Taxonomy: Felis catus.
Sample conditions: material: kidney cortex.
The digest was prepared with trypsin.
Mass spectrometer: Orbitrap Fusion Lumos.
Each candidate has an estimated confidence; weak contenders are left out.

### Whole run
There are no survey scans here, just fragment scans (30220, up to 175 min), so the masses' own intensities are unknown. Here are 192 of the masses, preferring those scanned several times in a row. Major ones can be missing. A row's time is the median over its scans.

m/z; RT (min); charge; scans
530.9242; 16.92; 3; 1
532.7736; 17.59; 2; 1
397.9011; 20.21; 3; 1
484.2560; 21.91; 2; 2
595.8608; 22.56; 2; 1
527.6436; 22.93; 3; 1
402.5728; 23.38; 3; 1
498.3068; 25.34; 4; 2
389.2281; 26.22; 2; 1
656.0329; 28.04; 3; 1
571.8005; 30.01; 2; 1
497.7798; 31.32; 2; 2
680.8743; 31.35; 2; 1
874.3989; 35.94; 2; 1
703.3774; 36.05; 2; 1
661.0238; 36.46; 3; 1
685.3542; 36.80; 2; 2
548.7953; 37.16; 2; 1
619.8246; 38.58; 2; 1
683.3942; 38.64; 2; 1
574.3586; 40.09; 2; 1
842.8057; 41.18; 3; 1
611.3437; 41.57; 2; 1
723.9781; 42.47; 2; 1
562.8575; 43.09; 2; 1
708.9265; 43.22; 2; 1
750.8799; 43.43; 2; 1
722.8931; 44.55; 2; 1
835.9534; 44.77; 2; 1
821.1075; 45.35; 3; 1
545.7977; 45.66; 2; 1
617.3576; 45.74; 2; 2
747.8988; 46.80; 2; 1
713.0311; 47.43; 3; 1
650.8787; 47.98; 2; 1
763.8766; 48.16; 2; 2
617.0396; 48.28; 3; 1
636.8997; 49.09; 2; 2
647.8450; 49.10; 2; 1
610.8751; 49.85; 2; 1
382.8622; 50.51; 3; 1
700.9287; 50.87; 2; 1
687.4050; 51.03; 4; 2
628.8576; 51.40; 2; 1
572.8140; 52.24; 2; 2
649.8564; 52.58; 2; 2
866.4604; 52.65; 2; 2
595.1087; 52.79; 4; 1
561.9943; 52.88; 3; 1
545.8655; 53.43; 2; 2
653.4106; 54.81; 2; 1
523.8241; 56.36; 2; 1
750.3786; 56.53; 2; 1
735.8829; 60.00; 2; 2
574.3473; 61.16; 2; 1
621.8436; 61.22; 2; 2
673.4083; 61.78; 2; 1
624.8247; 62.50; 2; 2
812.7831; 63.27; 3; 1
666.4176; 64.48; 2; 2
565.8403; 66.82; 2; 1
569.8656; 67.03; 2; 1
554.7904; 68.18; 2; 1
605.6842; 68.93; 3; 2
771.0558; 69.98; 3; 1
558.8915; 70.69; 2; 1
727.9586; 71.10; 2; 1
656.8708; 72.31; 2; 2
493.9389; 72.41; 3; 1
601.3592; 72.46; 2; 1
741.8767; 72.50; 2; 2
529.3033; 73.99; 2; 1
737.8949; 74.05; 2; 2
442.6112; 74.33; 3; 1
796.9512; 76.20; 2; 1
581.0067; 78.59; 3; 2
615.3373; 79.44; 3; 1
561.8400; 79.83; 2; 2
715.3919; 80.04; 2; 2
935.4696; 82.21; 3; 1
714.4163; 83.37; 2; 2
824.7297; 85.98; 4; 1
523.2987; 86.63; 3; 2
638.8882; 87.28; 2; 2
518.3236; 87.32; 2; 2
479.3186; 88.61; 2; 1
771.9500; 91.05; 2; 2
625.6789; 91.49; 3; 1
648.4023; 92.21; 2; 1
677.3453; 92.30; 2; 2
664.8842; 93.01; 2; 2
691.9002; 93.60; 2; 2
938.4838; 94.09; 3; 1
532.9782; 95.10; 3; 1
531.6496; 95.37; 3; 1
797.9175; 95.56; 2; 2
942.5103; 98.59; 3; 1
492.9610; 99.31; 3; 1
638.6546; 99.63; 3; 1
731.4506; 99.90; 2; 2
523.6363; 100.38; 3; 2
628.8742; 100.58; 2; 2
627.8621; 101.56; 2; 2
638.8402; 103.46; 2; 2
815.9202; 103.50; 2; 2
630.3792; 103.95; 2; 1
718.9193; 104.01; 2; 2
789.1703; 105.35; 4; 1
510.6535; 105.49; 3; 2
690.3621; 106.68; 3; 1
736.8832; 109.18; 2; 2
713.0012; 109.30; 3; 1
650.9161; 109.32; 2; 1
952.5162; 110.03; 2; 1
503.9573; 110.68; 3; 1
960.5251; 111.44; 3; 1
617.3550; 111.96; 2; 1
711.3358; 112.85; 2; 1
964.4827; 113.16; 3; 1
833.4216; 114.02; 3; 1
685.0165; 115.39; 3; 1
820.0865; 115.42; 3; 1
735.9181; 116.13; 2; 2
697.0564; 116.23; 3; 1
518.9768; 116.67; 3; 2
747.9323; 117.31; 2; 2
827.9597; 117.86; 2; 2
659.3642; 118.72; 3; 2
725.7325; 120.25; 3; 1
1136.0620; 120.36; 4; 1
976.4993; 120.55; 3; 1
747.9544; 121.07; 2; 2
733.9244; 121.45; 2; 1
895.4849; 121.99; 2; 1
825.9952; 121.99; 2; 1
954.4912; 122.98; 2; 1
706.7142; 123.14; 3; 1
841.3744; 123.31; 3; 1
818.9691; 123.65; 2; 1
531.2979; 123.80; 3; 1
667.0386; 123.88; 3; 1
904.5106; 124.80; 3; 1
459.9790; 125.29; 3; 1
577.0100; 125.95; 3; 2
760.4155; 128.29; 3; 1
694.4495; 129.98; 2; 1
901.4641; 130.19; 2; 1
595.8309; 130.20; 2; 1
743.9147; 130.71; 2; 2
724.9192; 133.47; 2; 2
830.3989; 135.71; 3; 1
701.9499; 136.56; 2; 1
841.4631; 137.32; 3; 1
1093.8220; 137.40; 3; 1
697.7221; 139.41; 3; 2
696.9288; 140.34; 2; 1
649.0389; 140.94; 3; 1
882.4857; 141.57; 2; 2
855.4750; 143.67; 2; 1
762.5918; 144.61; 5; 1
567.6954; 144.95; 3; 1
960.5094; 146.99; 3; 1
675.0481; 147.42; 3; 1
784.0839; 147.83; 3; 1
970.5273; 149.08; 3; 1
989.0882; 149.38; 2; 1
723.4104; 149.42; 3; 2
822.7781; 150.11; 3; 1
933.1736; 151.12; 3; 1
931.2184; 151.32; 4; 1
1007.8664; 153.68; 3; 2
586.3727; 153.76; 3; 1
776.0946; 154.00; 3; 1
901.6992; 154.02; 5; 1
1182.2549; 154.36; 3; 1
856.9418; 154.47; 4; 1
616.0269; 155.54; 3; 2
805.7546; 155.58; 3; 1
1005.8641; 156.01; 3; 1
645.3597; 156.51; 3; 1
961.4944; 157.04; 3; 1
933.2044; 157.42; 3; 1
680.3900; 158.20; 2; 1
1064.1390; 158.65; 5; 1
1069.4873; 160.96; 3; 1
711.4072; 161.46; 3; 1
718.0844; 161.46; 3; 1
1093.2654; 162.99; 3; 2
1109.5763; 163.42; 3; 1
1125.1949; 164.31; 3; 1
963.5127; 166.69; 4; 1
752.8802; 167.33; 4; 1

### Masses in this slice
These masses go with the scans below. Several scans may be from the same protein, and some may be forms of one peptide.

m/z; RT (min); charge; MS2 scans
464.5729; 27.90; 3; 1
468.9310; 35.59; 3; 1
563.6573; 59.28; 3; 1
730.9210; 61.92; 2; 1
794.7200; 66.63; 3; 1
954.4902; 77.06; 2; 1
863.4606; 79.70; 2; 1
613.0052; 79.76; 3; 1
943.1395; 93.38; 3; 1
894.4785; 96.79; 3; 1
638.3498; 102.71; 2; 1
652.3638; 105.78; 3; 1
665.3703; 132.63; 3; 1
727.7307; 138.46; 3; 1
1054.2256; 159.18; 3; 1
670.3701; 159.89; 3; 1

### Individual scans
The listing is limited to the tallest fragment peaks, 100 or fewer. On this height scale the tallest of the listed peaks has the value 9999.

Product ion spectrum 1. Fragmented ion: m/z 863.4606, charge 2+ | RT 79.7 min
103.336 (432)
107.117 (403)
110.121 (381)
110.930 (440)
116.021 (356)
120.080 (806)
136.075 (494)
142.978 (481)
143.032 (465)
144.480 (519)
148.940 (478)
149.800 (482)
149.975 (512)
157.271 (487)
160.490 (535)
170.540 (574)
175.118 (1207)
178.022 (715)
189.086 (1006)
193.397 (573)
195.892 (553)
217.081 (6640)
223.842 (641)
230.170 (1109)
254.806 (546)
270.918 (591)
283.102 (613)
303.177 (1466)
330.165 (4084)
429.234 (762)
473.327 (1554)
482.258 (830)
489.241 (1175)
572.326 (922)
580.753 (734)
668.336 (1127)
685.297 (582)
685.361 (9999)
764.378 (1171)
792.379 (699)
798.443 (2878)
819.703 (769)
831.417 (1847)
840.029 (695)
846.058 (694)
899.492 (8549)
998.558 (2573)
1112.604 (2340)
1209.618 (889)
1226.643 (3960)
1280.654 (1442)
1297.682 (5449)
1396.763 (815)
Candidate: SELVANNVTLPVGEQR (confidence 99%)
Identified fragments: 175.118 y1, 189.086 a2, 217.081 b2, 303.177 y2, 330.165 b3, 429.234 b4, 482.258 b5-H2O, 489.241 y4, 668.336 y6-NH3, 685.361 y6, 798.443 y7, 899.492 y8, 998.558 y9, 1112.604 y10, 1209.618 y11-NH3, 1226.643 y11, 1280.654 y12-NH3, 1297.682 y12, 1396.763 y13

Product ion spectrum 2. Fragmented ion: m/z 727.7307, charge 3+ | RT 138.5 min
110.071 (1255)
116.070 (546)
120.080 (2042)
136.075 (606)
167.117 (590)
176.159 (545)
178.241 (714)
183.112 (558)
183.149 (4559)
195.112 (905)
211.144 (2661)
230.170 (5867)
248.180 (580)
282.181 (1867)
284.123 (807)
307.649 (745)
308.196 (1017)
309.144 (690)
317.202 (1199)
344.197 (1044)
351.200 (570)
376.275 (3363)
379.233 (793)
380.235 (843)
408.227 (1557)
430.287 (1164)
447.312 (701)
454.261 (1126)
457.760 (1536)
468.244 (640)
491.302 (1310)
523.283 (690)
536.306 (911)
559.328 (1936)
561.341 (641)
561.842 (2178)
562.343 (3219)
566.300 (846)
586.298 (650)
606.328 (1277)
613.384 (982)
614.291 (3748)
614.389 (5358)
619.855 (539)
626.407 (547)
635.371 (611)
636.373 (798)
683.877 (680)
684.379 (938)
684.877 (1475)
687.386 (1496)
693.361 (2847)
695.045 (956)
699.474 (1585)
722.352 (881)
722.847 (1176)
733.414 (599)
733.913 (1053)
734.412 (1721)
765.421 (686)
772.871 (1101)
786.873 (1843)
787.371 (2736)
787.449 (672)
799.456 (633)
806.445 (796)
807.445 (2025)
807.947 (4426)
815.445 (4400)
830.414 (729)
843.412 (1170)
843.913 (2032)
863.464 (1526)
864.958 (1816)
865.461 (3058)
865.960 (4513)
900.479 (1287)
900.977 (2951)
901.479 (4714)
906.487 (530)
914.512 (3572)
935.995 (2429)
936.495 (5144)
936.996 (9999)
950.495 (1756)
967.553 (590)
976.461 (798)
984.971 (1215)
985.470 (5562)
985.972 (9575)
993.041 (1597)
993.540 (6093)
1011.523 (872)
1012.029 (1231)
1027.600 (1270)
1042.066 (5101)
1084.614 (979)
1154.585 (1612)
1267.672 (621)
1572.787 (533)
Candidate: [TMT6plex]-SIEQQVIGFSGLSDDK[TMT6plex] (confidence 99%)
Identified fragments: 120.080 immonium F, 230.170 whole tag, 317.202 b1, 376.275 y1, 430.287 b2, 491.302 y2, 559.328 b3, 606.328 y3, 683.877 y11++, 684.379 y11++ isotope, 684.877 y11++ 2nd isotope, 687.386 b4, 693.361 y4, 787.449 a5, 806.445 y5, 815.445 b5, 863.464 y6, 914.512 b6, 950.495 y7, 1027.600 b7, 1084.614 b8, 1154.585 y9, 1267.672 y10

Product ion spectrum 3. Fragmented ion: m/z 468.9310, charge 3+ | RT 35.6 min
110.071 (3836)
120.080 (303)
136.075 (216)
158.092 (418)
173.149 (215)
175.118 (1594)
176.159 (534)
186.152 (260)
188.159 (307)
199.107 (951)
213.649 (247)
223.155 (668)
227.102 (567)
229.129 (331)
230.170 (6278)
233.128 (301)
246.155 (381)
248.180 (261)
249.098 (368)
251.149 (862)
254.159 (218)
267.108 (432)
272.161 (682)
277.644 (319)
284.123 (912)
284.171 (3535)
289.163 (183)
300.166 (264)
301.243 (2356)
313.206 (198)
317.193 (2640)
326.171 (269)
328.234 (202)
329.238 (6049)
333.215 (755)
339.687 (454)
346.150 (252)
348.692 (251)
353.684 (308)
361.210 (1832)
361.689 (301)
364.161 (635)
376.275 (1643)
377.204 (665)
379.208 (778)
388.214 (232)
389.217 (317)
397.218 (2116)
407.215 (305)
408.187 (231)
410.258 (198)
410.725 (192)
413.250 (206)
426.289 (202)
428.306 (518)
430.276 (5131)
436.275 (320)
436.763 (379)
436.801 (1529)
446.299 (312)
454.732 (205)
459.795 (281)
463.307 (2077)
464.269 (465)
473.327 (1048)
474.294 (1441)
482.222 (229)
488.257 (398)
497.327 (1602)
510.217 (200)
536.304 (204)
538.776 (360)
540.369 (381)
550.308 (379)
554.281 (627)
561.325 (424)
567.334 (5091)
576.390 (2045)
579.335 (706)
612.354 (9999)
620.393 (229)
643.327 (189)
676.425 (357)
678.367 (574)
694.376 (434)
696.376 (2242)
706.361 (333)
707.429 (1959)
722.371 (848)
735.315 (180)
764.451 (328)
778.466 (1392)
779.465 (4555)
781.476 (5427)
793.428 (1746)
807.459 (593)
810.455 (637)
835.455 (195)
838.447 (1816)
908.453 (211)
Candidate: [TMT6plex]-VPADPEHLAAR (confidence 99%)
Identified fragments: 110.071 immonium H, 158.092 y1-NH3, 175.118 y1, 199.107 PE-CO internal, 223.155 HL-CO internal, 227.102 PE internal, 229.129 y2-NH3, 230.170 whole tag, 246.155 y2, 249.098 EH-H2O internal, 251.149 HL internal, 267.108 EH internal, 284.123 PAD internal, 284.171 y5++, 300.166 y3-NH3, 301.243 a1, 317.193 y3, 329.238 b1, 339.687 y6-H2O++, 346.150 PEH-H2O internal, 348.692 y6++, 364.161 PEH internal, 388.214 y7-H2O++, 397.218 y7++, 413.250 y4-NH3, 426.289 b2, 430.276 y4, 454.732 y8++, 488.257 b7++, 497.327 b3, 510.217 PADPE internal, 538.776 y10++, 550.308 y5-NH3, 567.334 y5, 612.354 b4, 678.367 y6-H2O, 696.376 y6, 793.428 y7, 810.455 a6, 838.447 b6, 908.453 y8

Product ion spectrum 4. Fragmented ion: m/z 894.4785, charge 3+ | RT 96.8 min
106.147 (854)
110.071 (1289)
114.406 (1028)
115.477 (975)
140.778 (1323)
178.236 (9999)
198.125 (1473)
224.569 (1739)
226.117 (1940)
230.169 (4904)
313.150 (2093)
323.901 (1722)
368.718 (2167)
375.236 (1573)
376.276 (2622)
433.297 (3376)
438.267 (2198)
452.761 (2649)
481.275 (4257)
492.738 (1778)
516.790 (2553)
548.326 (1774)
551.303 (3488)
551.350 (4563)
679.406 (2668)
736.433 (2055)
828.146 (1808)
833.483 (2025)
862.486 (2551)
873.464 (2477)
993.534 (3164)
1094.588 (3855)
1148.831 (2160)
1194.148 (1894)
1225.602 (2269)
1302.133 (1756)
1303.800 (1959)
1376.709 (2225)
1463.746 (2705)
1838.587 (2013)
Candidate: [TMT6plex]-AHLQGPAGASVSGPQTSEAFAITVR (confidence 99%)
Identified fragments: 110.071 immonium H, 198.125 PQ-CO internal, 226.117 PQ internal, 230.169 whole tag, 368.718 b5++, 375.236 y3, 438.267 b2, 452.761 b7++, 481.275 b8++, 516.790 b9++, 551.303 b10-H2O++, 551.350 b3, 679.406 b4, 736.433 b5, 833.483 b6, 993.534 y9, 1094.588 y10, 1376.709 y13, 1463.746 y14

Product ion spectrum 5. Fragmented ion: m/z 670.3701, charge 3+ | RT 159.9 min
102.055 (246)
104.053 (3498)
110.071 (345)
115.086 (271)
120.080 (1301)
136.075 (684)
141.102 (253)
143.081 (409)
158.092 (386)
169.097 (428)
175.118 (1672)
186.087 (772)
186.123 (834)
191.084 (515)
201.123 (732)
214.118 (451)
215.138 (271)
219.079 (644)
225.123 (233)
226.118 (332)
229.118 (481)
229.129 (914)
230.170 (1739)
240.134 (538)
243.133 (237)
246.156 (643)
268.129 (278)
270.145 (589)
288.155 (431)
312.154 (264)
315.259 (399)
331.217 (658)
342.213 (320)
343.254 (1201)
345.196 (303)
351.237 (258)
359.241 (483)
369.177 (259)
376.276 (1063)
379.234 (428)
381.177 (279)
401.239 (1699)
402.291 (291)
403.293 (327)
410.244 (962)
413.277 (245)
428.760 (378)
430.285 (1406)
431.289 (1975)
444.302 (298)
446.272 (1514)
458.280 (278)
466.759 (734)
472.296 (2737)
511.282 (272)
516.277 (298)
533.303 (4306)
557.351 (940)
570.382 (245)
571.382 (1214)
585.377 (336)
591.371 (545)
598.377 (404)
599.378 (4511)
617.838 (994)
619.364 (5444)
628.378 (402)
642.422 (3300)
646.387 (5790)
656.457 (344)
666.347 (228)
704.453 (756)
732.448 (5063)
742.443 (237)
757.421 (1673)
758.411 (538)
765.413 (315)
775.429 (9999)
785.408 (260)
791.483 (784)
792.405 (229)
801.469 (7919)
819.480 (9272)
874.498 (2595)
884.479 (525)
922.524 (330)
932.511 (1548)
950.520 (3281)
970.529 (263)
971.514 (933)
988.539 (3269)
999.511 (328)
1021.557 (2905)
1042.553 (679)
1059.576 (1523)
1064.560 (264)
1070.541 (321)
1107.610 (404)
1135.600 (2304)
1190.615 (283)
Candidate: [TMT6plex]-LEFLSMANVELSSLAR (confidence 99%)
Identified fragments: 102.055 immonium E, 104.053 immonium M, 120.080 immonium F, 158.092 y1-NH3, 175.118 y1, 186.087 AN internal, 186.123 NV-CO internal, 191.084 SM-CO internal, 201.123 LS internal, 214.118 NV internal, 215.138 EL-CO internal, 219.079 SM internal, 225.123 EL-H2O internal, 229.118 VE internal, 229.129 y2-NH3, 230.170 whole tag, 243.133 EL internal, 246.156 y2, 270.145 LSS-H2O internal, 288.155 LSS internal, 315.259 a1, 342.213 y3-NH3, 343.254 b1, 359.241 y3, 401.239 LSSL internal, 444.302 a2, 446.272 y4, 472.296 b2, 516.277 y5-NH3, 533.303 y5, 591.371 a3, 619.364 b3, 628.378 y6-H2O, 646.387 y6, 704.453 a4, 732.448 b4, 757.421 y7-H2O, 775.429 y7, 791.483 a5, 801.469 b5-H2O, 819.480 b5, 874.498 y8, 922.524 a6, 932.511 b6-H2O, 950.520 b6, 970.529 y9-H2O, 971.514 y9-NH3, 988.539 y9, 1021.557 b7, 1042.553 y10-NH3, 1059.576 y10, 1107.610 a8, 1135.600 b8, 1190.615 y11

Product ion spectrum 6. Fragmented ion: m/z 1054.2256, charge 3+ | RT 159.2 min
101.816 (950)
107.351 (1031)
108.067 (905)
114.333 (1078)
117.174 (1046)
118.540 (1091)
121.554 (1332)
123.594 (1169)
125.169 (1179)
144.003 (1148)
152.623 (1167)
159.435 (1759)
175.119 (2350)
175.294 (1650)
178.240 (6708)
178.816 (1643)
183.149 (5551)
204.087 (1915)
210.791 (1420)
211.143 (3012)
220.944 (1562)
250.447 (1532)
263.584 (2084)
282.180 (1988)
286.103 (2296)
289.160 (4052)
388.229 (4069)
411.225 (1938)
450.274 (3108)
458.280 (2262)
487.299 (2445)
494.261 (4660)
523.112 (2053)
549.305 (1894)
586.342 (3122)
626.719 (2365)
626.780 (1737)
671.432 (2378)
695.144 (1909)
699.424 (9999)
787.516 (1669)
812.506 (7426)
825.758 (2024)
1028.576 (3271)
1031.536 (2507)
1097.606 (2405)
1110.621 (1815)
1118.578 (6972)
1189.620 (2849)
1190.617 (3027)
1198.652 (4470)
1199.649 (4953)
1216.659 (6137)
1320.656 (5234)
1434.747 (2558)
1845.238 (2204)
Candidate: [TMT6plex]-IDGAIISESTPIAETIMASSNETLVVNR (confidence 99%)
Identified fragments: 175.119 y1, 183.149 PI-CO internal, 211.143 PI internal, 282.180 PIA internal, 289.160 y2, 388.229 y3, 411.225 PIAE internal, 458.280 b2, 487.299 y4, 586.342 b4, 671.432 a5, 699.424 b5, 812.506 b6, 1028.576 b8, 1031.536 y9, 1097.606 b9-H2O, 1118.578 y10, 1189.620 y11, 1190.617 y11 isotope, 1198.652 b10-H2O, 1199.649 b10-H2O isotope, 1216.659 b10, 1320.656 y12

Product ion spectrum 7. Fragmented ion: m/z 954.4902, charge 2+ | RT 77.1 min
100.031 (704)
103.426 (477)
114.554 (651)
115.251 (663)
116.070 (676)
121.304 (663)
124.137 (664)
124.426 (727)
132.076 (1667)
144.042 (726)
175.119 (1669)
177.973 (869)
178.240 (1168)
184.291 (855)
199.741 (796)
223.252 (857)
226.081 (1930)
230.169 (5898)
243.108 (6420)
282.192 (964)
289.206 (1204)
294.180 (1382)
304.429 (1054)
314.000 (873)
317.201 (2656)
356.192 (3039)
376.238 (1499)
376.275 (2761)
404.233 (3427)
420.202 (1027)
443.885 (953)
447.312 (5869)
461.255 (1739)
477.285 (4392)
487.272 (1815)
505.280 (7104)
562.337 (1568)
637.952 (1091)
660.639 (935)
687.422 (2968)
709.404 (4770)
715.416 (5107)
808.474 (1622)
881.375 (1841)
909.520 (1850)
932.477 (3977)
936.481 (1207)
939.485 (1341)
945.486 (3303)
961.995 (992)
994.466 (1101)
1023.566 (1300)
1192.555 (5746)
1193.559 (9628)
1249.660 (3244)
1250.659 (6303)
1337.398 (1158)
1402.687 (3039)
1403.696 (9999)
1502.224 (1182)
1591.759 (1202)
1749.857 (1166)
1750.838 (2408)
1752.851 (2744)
Candidate: [TMT6plex]-SSTPLPTISSSAENMR picked at isotope +1 (confidence 99%)
Identified fragments: 175.119 y1, 230.169 whole tag, 289.206 a1, 317.201 b1, 376.238 a2, 404.233 b2, 420.202 y3, 477.285 a3, 487.272 b3-H2O, 505.280 b3, 687.422 a5, 715.416 b5, 881.375 y8, 994.466 y9, 1192.555 y11, 1193.559 y11 isotope, 1402.687 y13, 1403.696 y13 isotope

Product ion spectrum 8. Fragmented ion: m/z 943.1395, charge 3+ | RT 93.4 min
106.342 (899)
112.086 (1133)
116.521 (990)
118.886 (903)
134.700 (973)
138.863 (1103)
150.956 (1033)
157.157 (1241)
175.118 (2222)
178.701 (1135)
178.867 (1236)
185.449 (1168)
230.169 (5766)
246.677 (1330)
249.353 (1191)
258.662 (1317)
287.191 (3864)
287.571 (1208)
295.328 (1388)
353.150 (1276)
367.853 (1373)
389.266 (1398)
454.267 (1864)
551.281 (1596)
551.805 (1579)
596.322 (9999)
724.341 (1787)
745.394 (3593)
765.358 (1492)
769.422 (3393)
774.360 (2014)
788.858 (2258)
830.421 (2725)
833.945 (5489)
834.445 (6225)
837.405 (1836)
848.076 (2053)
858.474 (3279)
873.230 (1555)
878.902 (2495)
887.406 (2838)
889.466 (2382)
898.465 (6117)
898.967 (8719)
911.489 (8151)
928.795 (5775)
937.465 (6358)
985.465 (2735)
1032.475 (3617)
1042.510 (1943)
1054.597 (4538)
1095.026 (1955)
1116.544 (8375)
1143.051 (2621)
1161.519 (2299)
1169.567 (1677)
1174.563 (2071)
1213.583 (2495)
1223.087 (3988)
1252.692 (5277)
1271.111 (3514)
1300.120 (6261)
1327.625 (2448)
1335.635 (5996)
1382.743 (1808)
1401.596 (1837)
Candidate: [TMT6plex]-GPPDFSSDEEREPTPVLGSGAAVAGR (confidence 90%)
Identified fragments: 112.086 immonium R-NH3, 175.118 y1, 230.169 whole tag, 287.191 b1, 454.267 PVLGS internal, 596.322 b4, 745.394 y9, 769.422 y16++, 830.421 b6, 833.945 y17++, 834.445 y17++ isotope, 858.474 y10, 887.406 b14++, 889.466 y18-H2O++, 898.465 y18++, 898.967 y18++ isotope, 937.465 prec-NH3+++, 985.465 b16++, 1032.475 b8, 1054.597 y12, 1116.544 y22++, 1161.519 b9, 1213.583 b22++, 1252.692 y14, 1271.111 y25++

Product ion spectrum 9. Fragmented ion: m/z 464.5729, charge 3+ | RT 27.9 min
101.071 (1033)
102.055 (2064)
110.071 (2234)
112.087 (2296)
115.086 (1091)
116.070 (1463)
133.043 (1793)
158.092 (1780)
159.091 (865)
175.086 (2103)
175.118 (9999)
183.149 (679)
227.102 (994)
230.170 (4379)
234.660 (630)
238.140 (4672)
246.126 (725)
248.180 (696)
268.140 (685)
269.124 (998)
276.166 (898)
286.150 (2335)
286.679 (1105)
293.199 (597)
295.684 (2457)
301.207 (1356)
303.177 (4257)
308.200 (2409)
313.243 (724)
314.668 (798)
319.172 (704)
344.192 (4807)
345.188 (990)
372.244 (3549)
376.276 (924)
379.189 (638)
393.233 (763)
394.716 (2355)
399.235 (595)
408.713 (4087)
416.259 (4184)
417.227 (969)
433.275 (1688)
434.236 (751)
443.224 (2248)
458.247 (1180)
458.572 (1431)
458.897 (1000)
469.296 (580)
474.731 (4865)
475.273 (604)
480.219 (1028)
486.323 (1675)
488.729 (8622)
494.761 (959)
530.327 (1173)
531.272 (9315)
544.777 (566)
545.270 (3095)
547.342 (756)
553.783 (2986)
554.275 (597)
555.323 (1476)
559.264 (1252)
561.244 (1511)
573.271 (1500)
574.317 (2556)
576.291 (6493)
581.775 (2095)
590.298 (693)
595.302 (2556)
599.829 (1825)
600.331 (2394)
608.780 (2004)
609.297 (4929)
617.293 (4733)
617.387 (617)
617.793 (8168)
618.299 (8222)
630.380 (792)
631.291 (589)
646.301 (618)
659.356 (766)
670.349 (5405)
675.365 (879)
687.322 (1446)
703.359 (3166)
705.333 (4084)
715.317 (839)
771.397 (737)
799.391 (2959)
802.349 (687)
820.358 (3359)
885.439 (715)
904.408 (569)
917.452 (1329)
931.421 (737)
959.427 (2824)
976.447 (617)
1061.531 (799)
Candidate: [TMT6plex]-WRDEC[Carbamidomethyl]LQR (confidence 99%)
Identified fragments: 101.071 immonium Q, 102.055 immonium E, 112.087 immonium R-NH3, 133.043 immonium C(cam), 158.092 y1-NH3, 159.091 immonium W, 175.118 y1, 230.170 whole tag, 286.150 y2-NH3, 286.679 b2++, 303.177 y2, 344.192 b3++, 399.235 y3-NH3, 408.713 b4++, 416.259 y3, 458.572 prec-H2O+++, 458.897 prec-NH3+++, 480.219 b5-NH3++, 488.729 b5++, 545.270 b6++, 555.323 b2-NH3, 559.264 y4-NH3, 576.291 y4, 609.297 b7++, 670.349 b3-NH3, 687.322 y5-H2O, 705.333 y5, 799.391 b4-NH3, 802.349 y6-H2O, 820.358 y6, 959.427 b5-NH3, 976.447 b5

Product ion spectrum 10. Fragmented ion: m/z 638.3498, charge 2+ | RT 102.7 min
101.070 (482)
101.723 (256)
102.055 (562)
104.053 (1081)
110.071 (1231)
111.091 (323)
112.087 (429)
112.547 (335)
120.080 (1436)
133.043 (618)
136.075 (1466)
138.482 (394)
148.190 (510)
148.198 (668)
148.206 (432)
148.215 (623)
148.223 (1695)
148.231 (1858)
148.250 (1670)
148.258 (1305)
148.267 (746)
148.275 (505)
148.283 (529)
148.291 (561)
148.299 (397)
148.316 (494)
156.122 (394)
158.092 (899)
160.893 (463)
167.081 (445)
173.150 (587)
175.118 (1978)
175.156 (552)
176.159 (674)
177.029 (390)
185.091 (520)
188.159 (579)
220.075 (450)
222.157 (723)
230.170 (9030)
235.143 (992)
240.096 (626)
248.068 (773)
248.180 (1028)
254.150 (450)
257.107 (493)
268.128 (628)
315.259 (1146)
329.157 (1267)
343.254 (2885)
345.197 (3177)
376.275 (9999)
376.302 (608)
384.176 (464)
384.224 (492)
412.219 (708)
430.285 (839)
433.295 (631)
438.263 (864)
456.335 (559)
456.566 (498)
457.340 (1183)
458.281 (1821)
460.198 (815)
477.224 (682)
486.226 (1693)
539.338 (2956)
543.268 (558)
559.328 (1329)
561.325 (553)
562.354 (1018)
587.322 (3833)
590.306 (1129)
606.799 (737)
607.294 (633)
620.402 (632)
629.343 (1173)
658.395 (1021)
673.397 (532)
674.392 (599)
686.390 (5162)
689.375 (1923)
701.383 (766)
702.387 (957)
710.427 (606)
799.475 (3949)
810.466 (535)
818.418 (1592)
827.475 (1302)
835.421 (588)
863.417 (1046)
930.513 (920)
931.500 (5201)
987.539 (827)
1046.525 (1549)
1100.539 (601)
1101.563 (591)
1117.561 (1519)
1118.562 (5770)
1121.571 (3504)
Candidate: [TMT6plex]-DIEVIMGGGR (confidence 99%)
Identified fragments: 102.055 immonium E, 104.053 immonium M, 112.087 immonium R-NH3, 158.092 y1-NH3, 175.118 y1, 230.170 whole tag, 329.157 y4-NH3, 345.197 b1, 430.285 a2, 458.281 b2, 460.198 y5-NH3, 477.224 y5, 559.328 a3, 587.322 b3, 590.306 y6, 629.343 prec-H2O++, 658.395 a4, 686.390 b4, 689.375 y7, 799.475 b5, 818.418 y8, 930.513 b6, 931.500 y9, 987.539 b7

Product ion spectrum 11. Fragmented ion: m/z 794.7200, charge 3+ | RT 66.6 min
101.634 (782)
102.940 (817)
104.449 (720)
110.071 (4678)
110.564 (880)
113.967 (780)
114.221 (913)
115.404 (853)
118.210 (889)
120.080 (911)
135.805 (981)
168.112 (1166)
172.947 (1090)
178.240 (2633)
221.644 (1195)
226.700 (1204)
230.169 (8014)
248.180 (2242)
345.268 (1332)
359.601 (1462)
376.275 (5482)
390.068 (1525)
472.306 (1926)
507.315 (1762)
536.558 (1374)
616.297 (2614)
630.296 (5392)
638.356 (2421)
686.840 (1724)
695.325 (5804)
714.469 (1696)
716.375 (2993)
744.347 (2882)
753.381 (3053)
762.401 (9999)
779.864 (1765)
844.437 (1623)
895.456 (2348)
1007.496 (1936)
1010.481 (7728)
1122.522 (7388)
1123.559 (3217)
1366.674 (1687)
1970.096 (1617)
Candidate: NK[TMT6plex]EDQYDHLDAADMMK[TMT6plex] (confidence 98%)
Identified fragments: 110.071 immonium H, 230.169 whole tag, 376.275 y1, 472.306 b2, 507.315 y2, 630.296 b8++, 638.356 y3, 686.840 b9++, 716.375 b4, 744.347 b10++, 753.381 y4, 779.864 b11++, 844.437 b5, 895.456 y6, 1007.496 b6, 1010.481 y7, 1122.522 b7, 1123.559 y8

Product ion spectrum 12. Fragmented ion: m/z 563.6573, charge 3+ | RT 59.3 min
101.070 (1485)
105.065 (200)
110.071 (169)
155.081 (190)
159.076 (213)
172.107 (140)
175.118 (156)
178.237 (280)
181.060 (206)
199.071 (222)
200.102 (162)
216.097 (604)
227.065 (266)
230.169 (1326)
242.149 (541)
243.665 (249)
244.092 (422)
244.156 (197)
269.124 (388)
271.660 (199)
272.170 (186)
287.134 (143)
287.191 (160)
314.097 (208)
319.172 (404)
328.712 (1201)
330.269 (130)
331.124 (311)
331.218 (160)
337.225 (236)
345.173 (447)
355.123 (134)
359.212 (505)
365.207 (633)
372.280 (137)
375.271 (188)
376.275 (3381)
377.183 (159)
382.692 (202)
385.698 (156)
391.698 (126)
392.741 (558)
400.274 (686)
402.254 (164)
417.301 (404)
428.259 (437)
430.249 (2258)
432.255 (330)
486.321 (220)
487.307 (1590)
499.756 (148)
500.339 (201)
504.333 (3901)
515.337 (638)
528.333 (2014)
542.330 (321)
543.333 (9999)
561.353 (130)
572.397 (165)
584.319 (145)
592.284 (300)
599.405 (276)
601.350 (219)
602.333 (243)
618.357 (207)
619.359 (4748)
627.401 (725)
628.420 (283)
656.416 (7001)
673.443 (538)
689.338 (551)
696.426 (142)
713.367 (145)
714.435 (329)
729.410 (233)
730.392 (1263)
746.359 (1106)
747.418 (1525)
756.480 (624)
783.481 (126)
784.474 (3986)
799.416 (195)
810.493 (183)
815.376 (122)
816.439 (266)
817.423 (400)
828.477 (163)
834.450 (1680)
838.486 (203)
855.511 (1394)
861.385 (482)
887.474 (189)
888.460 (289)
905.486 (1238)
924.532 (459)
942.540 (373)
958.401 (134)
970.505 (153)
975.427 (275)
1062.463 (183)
Candidate: [TMT6plex]-EALLQASQDQK[TMT6plex] (confidence 99%)
Identified fragments: 101.070 immonium Q, 159.076 AS internal, 172.107 QA-CO internal, 200.102 QA internal, 216.097 SQ internal, 230.169 whole tag, 242.149 LQ internal, 244.092 QD internal, 244.156 y2-NH3++, 269.124 QAS-H2O internal, 287.134 QAS internal, 331.124 SQD internal, 331.218 a1, 359.212 b1, 365.207 y4-H2O++, 376.275 y1, 402.254 a2, 430.249 b2, 486.321 y2-H2O, 487.307 y2-NH3, 504.333 y2, 515.337 a3, 543.333 b3, 601.350 y3-H2O, 602.333 y3-NH3, 619.359 y3, 628.420 a4, 656.416 b4, 729.410 y4-H2O, 730.392 y4-NH3, 747.418 y4, 756.480 a5, 784.474 b5, 816.439 y5-H2O, 817.423 y5-NH3, 834.450 y5, 838.486 b6-NH3, 855.511 b6, 887.474 y6-H2O, 888.460 y6-NH3, 905.486 y6, 924.532 b7-H2O, 942.540 b7

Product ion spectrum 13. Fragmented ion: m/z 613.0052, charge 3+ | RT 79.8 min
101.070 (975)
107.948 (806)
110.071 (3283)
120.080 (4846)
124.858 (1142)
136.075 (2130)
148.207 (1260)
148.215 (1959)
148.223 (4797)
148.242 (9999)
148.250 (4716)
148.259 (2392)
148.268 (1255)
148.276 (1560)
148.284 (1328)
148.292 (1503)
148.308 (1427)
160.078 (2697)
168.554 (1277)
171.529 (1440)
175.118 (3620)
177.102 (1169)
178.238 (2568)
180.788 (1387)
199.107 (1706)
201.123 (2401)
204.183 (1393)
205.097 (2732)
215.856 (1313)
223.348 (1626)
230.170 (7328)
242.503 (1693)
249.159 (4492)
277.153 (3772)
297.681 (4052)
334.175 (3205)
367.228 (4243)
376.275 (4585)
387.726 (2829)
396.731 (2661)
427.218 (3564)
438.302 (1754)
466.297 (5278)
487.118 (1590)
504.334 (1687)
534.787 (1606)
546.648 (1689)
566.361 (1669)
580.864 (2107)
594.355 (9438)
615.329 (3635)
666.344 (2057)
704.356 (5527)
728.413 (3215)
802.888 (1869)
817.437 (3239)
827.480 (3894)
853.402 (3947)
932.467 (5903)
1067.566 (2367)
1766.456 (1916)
Candidate: [TMT6plex]-HVQPTLDLSEAELR (confidence 99%)
Identified fragments: 101.070 immonium Q, 110.071 immonium H, 175.118 y1, 230.170 whole tag, 297.681 b3++, 367.228 b1, 387.726 b5-H2O++, 396.731 b5++, 427.218 PTLD internal, 438.302 a2, 466.297 b2, 566.361 a3, 594.355 b3, 704.356 y6, 817.437 y7, 932.467 y8

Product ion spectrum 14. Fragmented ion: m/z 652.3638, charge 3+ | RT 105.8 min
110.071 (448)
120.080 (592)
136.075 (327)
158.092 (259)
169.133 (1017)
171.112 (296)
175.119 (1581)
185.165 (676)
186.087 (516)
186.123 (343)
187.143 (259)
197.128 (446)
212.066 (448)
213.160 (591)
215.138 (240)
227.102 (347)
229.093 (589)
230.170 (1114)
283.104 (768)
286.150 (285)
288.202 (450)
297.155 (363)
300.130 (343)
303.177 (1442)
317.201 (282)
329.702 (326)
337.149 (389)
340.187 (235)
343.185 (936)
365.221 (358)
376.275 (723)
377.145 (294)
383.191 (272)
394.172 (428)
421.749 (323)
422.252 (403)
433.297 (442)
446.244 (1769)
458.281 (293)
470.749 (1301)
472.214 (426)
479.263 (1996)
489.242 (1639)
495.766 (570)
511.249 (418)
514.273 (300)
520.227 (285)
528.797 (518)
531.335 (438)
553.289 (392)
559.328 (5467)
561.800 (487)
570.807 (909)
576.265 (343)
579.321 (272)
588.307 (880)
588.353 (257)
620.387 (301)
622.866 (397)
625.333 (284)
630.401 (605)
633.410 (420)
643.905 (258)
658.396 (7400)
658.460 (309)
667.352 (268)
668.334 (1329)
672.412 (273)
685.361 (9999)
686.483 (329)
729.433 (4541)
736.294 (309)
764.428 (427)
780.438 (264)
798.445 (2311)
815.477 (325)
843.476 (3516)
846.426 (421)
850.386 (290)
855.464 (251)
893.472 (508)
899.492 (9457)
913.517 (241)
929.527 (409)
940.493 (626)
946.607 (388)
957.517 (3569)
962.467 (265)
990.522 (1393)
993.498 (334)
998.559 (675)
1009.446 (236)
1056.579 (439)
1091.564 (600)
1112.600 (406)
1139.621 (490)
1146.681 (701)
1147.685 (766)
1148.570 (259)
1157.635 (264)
Relative to scan 1, this peptide measures about 229.16 Da heavier. Recurring here: scan 1's y1, y2, y4, y6, y7, y8, y9 and y10. Shifted by that mass: that scan's b2 to 446.244, b3 to 559.328, b4 to 658.396.
Candidate: [TMT6plex]-SELVANNVTLPVGEQR (confidence 99%)
Identified fragments: 158.092 y1-NH3, 169.133 PV-CO internal, 171.112 VA internal, 175.119 y1, 185.165 LV-CO internal, 186.087 AN internal, 187.143 TL-CO internal, 197.128 PV internal, 213.160 LV internal, 215.138 TL internal, 229.093 NN internal, 230.170 whole tag, 286.150 y2-NH3, 300.130 ANN internal, 303.177 y2, 317.201 b1, 343.185 y6++, 383.191 PVGE internal, 446.244 b2, 472.214 y4-NH3, 489.242 y4, 511.249 PVGEQ internal, 531.335 a3, 559.328 b3, 588.307 y5, 630.401 a4, 658.396 b4, 667.352 y6-H2O, 668.334 y6-NH3, 685.361 y6, 729.433 b5, 780.438 y7-H2O, 798.445 y7, 815.477 a6, 843.476 b6, 899.492 y8, 929.527 a7, 940.493 b7-NH3, 957.517 b7, 998.559 y9, 1056.579 b8, 1112.600 y10, 1139.621 b9-H2O, 1157.635 b9

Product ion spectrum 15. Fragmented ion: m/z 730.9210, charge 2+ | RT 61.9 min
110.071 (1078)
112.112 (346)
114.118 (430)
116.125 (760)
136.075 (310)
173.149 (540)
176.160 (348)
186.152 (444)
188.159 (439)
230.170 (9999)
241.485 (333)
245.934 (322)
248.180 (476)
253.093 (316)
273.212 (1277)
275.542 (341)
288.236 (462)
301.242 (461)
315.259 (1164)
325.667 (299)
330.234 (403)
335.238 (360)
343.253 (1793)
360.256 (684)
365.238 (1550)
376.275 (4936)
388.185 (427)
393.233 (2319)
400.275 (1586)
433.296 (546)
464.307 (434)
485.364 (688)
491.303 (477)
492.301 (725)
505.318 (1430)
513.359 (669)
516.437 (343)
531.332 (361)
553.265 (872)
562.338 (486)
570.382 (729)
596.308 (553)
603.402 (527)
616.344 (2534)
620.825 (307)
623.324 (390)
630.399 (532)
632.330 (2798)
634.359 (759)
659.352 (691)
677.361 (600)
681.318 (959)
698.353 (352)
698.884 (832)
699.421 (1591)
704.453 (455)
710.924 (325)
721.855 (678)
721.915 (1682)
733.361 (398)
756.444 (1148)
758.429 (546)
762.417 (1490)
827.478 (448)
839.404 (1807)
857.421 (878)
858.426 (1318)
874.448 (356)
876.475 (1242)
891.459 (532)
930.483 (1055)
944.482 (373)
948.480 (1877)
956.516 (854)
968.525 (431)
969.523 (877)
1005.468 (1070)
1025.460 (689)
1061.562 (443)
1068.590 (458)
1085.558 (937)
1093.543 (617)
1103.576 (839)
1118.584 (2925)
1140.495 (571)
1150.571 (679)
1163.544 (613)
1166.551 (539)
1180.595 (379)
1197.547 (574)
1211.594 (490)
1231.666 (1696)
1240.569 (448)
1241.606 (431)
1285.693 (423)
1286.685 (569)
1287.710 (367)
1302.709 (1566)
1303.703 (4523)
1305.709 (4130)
Candidate: [TMT6plex]-LGLGEGAEEK[TMT6plex] (confidence 99%)
Identified fragments: 230.170 whole tag, 315.259 a1, 343.253 b1, 376.275 y1, 400.275 b2, 485.364 a3, 505.318 y2, 513.359 b3, 570.382 b4, 616.344 y3-H2O, 634.359 y3, 699.421 b5, 721.915 prec-H2O++, 756.444 b6, 762.417 y5, 827.478 b7, 891.459 y6, 948.480 y7, 956.516 b8, 1061.562 y8, 1085.558 b9, 1118.584 y9

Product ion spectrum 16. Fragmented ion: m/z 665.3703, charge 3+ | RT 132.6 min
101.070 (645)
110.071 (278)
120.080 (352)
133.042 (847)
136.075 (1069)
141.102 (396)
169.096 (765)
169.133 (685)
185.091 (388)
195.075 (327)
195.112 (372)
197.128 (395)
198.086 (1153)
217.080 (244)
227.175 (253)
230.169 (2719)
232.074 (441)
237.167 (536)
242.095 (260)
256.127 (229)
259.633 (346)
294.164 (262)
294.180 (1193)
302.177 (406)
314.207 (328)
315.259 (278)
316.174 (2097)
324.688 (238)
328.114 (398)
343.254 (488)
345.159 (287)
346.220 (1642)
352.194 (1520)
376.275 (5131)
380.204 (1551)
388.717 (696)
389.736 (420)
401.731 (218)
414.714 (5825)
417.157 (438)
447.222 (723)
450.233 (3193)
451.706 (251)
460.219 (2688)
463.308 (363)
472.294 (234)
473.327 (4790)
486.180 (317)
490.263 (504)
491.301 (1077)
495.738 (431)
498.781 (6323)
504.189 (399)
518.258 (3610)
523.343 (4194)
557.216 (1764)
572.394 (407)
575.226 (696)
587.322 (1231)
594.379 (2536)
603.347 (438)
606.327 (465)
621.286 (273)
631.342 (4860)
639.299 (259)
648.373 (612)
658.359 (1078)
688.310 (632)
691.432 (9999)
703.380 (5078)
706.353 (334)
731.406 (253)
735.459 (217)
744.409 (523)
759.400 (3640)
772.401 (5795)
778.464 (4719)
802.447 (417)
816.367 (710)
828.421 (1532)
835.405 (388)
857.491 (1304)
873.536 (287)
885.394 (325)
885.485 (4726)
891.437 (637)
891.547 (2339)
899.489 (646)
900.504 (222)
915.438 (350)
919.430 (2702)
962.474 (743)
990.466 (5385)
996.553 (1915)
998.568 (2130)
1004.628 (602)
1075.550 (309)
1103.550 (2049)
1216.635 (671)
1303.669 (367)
Candidate: [TMT6plex]-GC[Carbamidomethyl]ALQC[Carbamidomethyl]AILSPAFK[TMT6plex] (confidence 99%)
Identified fragments: 101.070 immonium Q, 120.080 immonium F, 133.042 immonium C(cam), 141.102 PA-CO internal, 169.096 PA internal, 185.091 SP internal, 227.175 IL internal, 230.169 whole tag, 232.074 C[Carbamidomethyl]A internal, 256.127 SPA internal, 314.207 ILS internal, 345.159 C[Carbamidomethyl]AL internal, 346.220 y4++, 376.275 y1, 389.736 y5++, 447.222 b2, 490.263 a3, 518.258 b3, 523.343 y2, 594.379 y3, 603.347 a4, 631.342 b4, 691.432 y4, 731.406 a5, 759.400 b5, 778.464 y5, 873.536 y6-H2O, 891.437 a6, 891.547 y6, 919.430 b6, 962.474 a7, 990.466 b7, 1004.628 y7, 1075.550 a8, 1103.550 b8, 1216.635 b9, 1303.669 b10

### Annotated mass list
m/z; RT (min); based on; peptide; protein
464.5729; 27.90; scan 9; [TMT6plex]-WRDEC[Carbamidomethyl]LQR; CRYL1
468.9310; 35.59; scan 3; [TMT6plex]-VPADPEHLAAR; CRYL1
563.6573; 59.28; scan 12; [TMT6plex]-EALLQASQDQK[TMT6plex]; MSN
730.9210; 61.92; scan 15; [TMT6plex]-LGLGEGAEEK[TMT6plex]; RCC1
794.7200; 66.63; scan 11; NK[TMT6plex]EDQYDHLDAADMMK[TMT6plex]; HSPA4
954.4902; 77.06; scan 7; [TMT6plex]-SSTPLPTISSSAENMR picked at isotope +1; TMPO
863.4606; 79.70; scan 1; SELVANNVTLPVGEQR; TMPO
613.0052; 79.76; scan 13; [TMT6plex]-HVQPTLDLSEAELR; CSPG4
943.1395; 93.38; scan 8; [TMT6plex]-GPPDFSSDEEREPTPVLGSGAAVAGR; TMPO
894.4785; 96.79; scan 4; [TMT6plex]-AHLQGPAGASVSGPQTSEAFAITVR; CSPG4
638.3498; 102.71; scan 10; [TMT6plex]-DIEVIMGGGR; ALPL
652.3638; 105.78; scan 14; [TMT6plex]-SELVANNVTLPVGEQR; TMPO
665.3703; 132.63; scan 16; [TMT6plex]-GC[Carbamidomethyl]ALQC[Carbamidomethyl]AILSPAFK[TMT6plex]; HSPA4
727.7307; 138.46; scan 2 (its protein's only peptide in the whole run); [TMT6plex]-SIEQQVIGFSGLSDDK[TMT6plex]; BAG5 (rests on one peptide)
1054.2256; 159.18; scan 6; [TMT6plex]-IDGAIISESTPIAETIMASSNETLVVNR; TMPO
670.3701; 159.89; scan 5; [TMT6plex]-LEFLSMANVELSSLAR; ANP32E

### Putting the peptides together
- Scans 1, 6, 7, 8 and 14: 4 peptides of Thymopoietin (TMPO, A0ABI7Z6B9). These scans cover residues 18-33, 61-86, 158-173 and 230-257 of its 414 residues.
- Scans 3 and 9: 2 peptides of L-gulonate 3-dehydrogenase (CRYL1, A0ABI7YSW0). These scans cover residues 288-298 and 301-308 of its 319 residues.
- Scans 4 and 13: 2 peptides of Laminin G domain-containing protein (CSPG4, A0ABI7YH04). These scans cover residues 476-489 and 1829-1853 of its 2349 residues.
- Scans 11 and 16: 2 peptides of Heat shock 70 kDa protein 4 (HSPA4, A0ABI7ZTF3). These scans cover residues 393-406 and 736-751 of its 858 residues.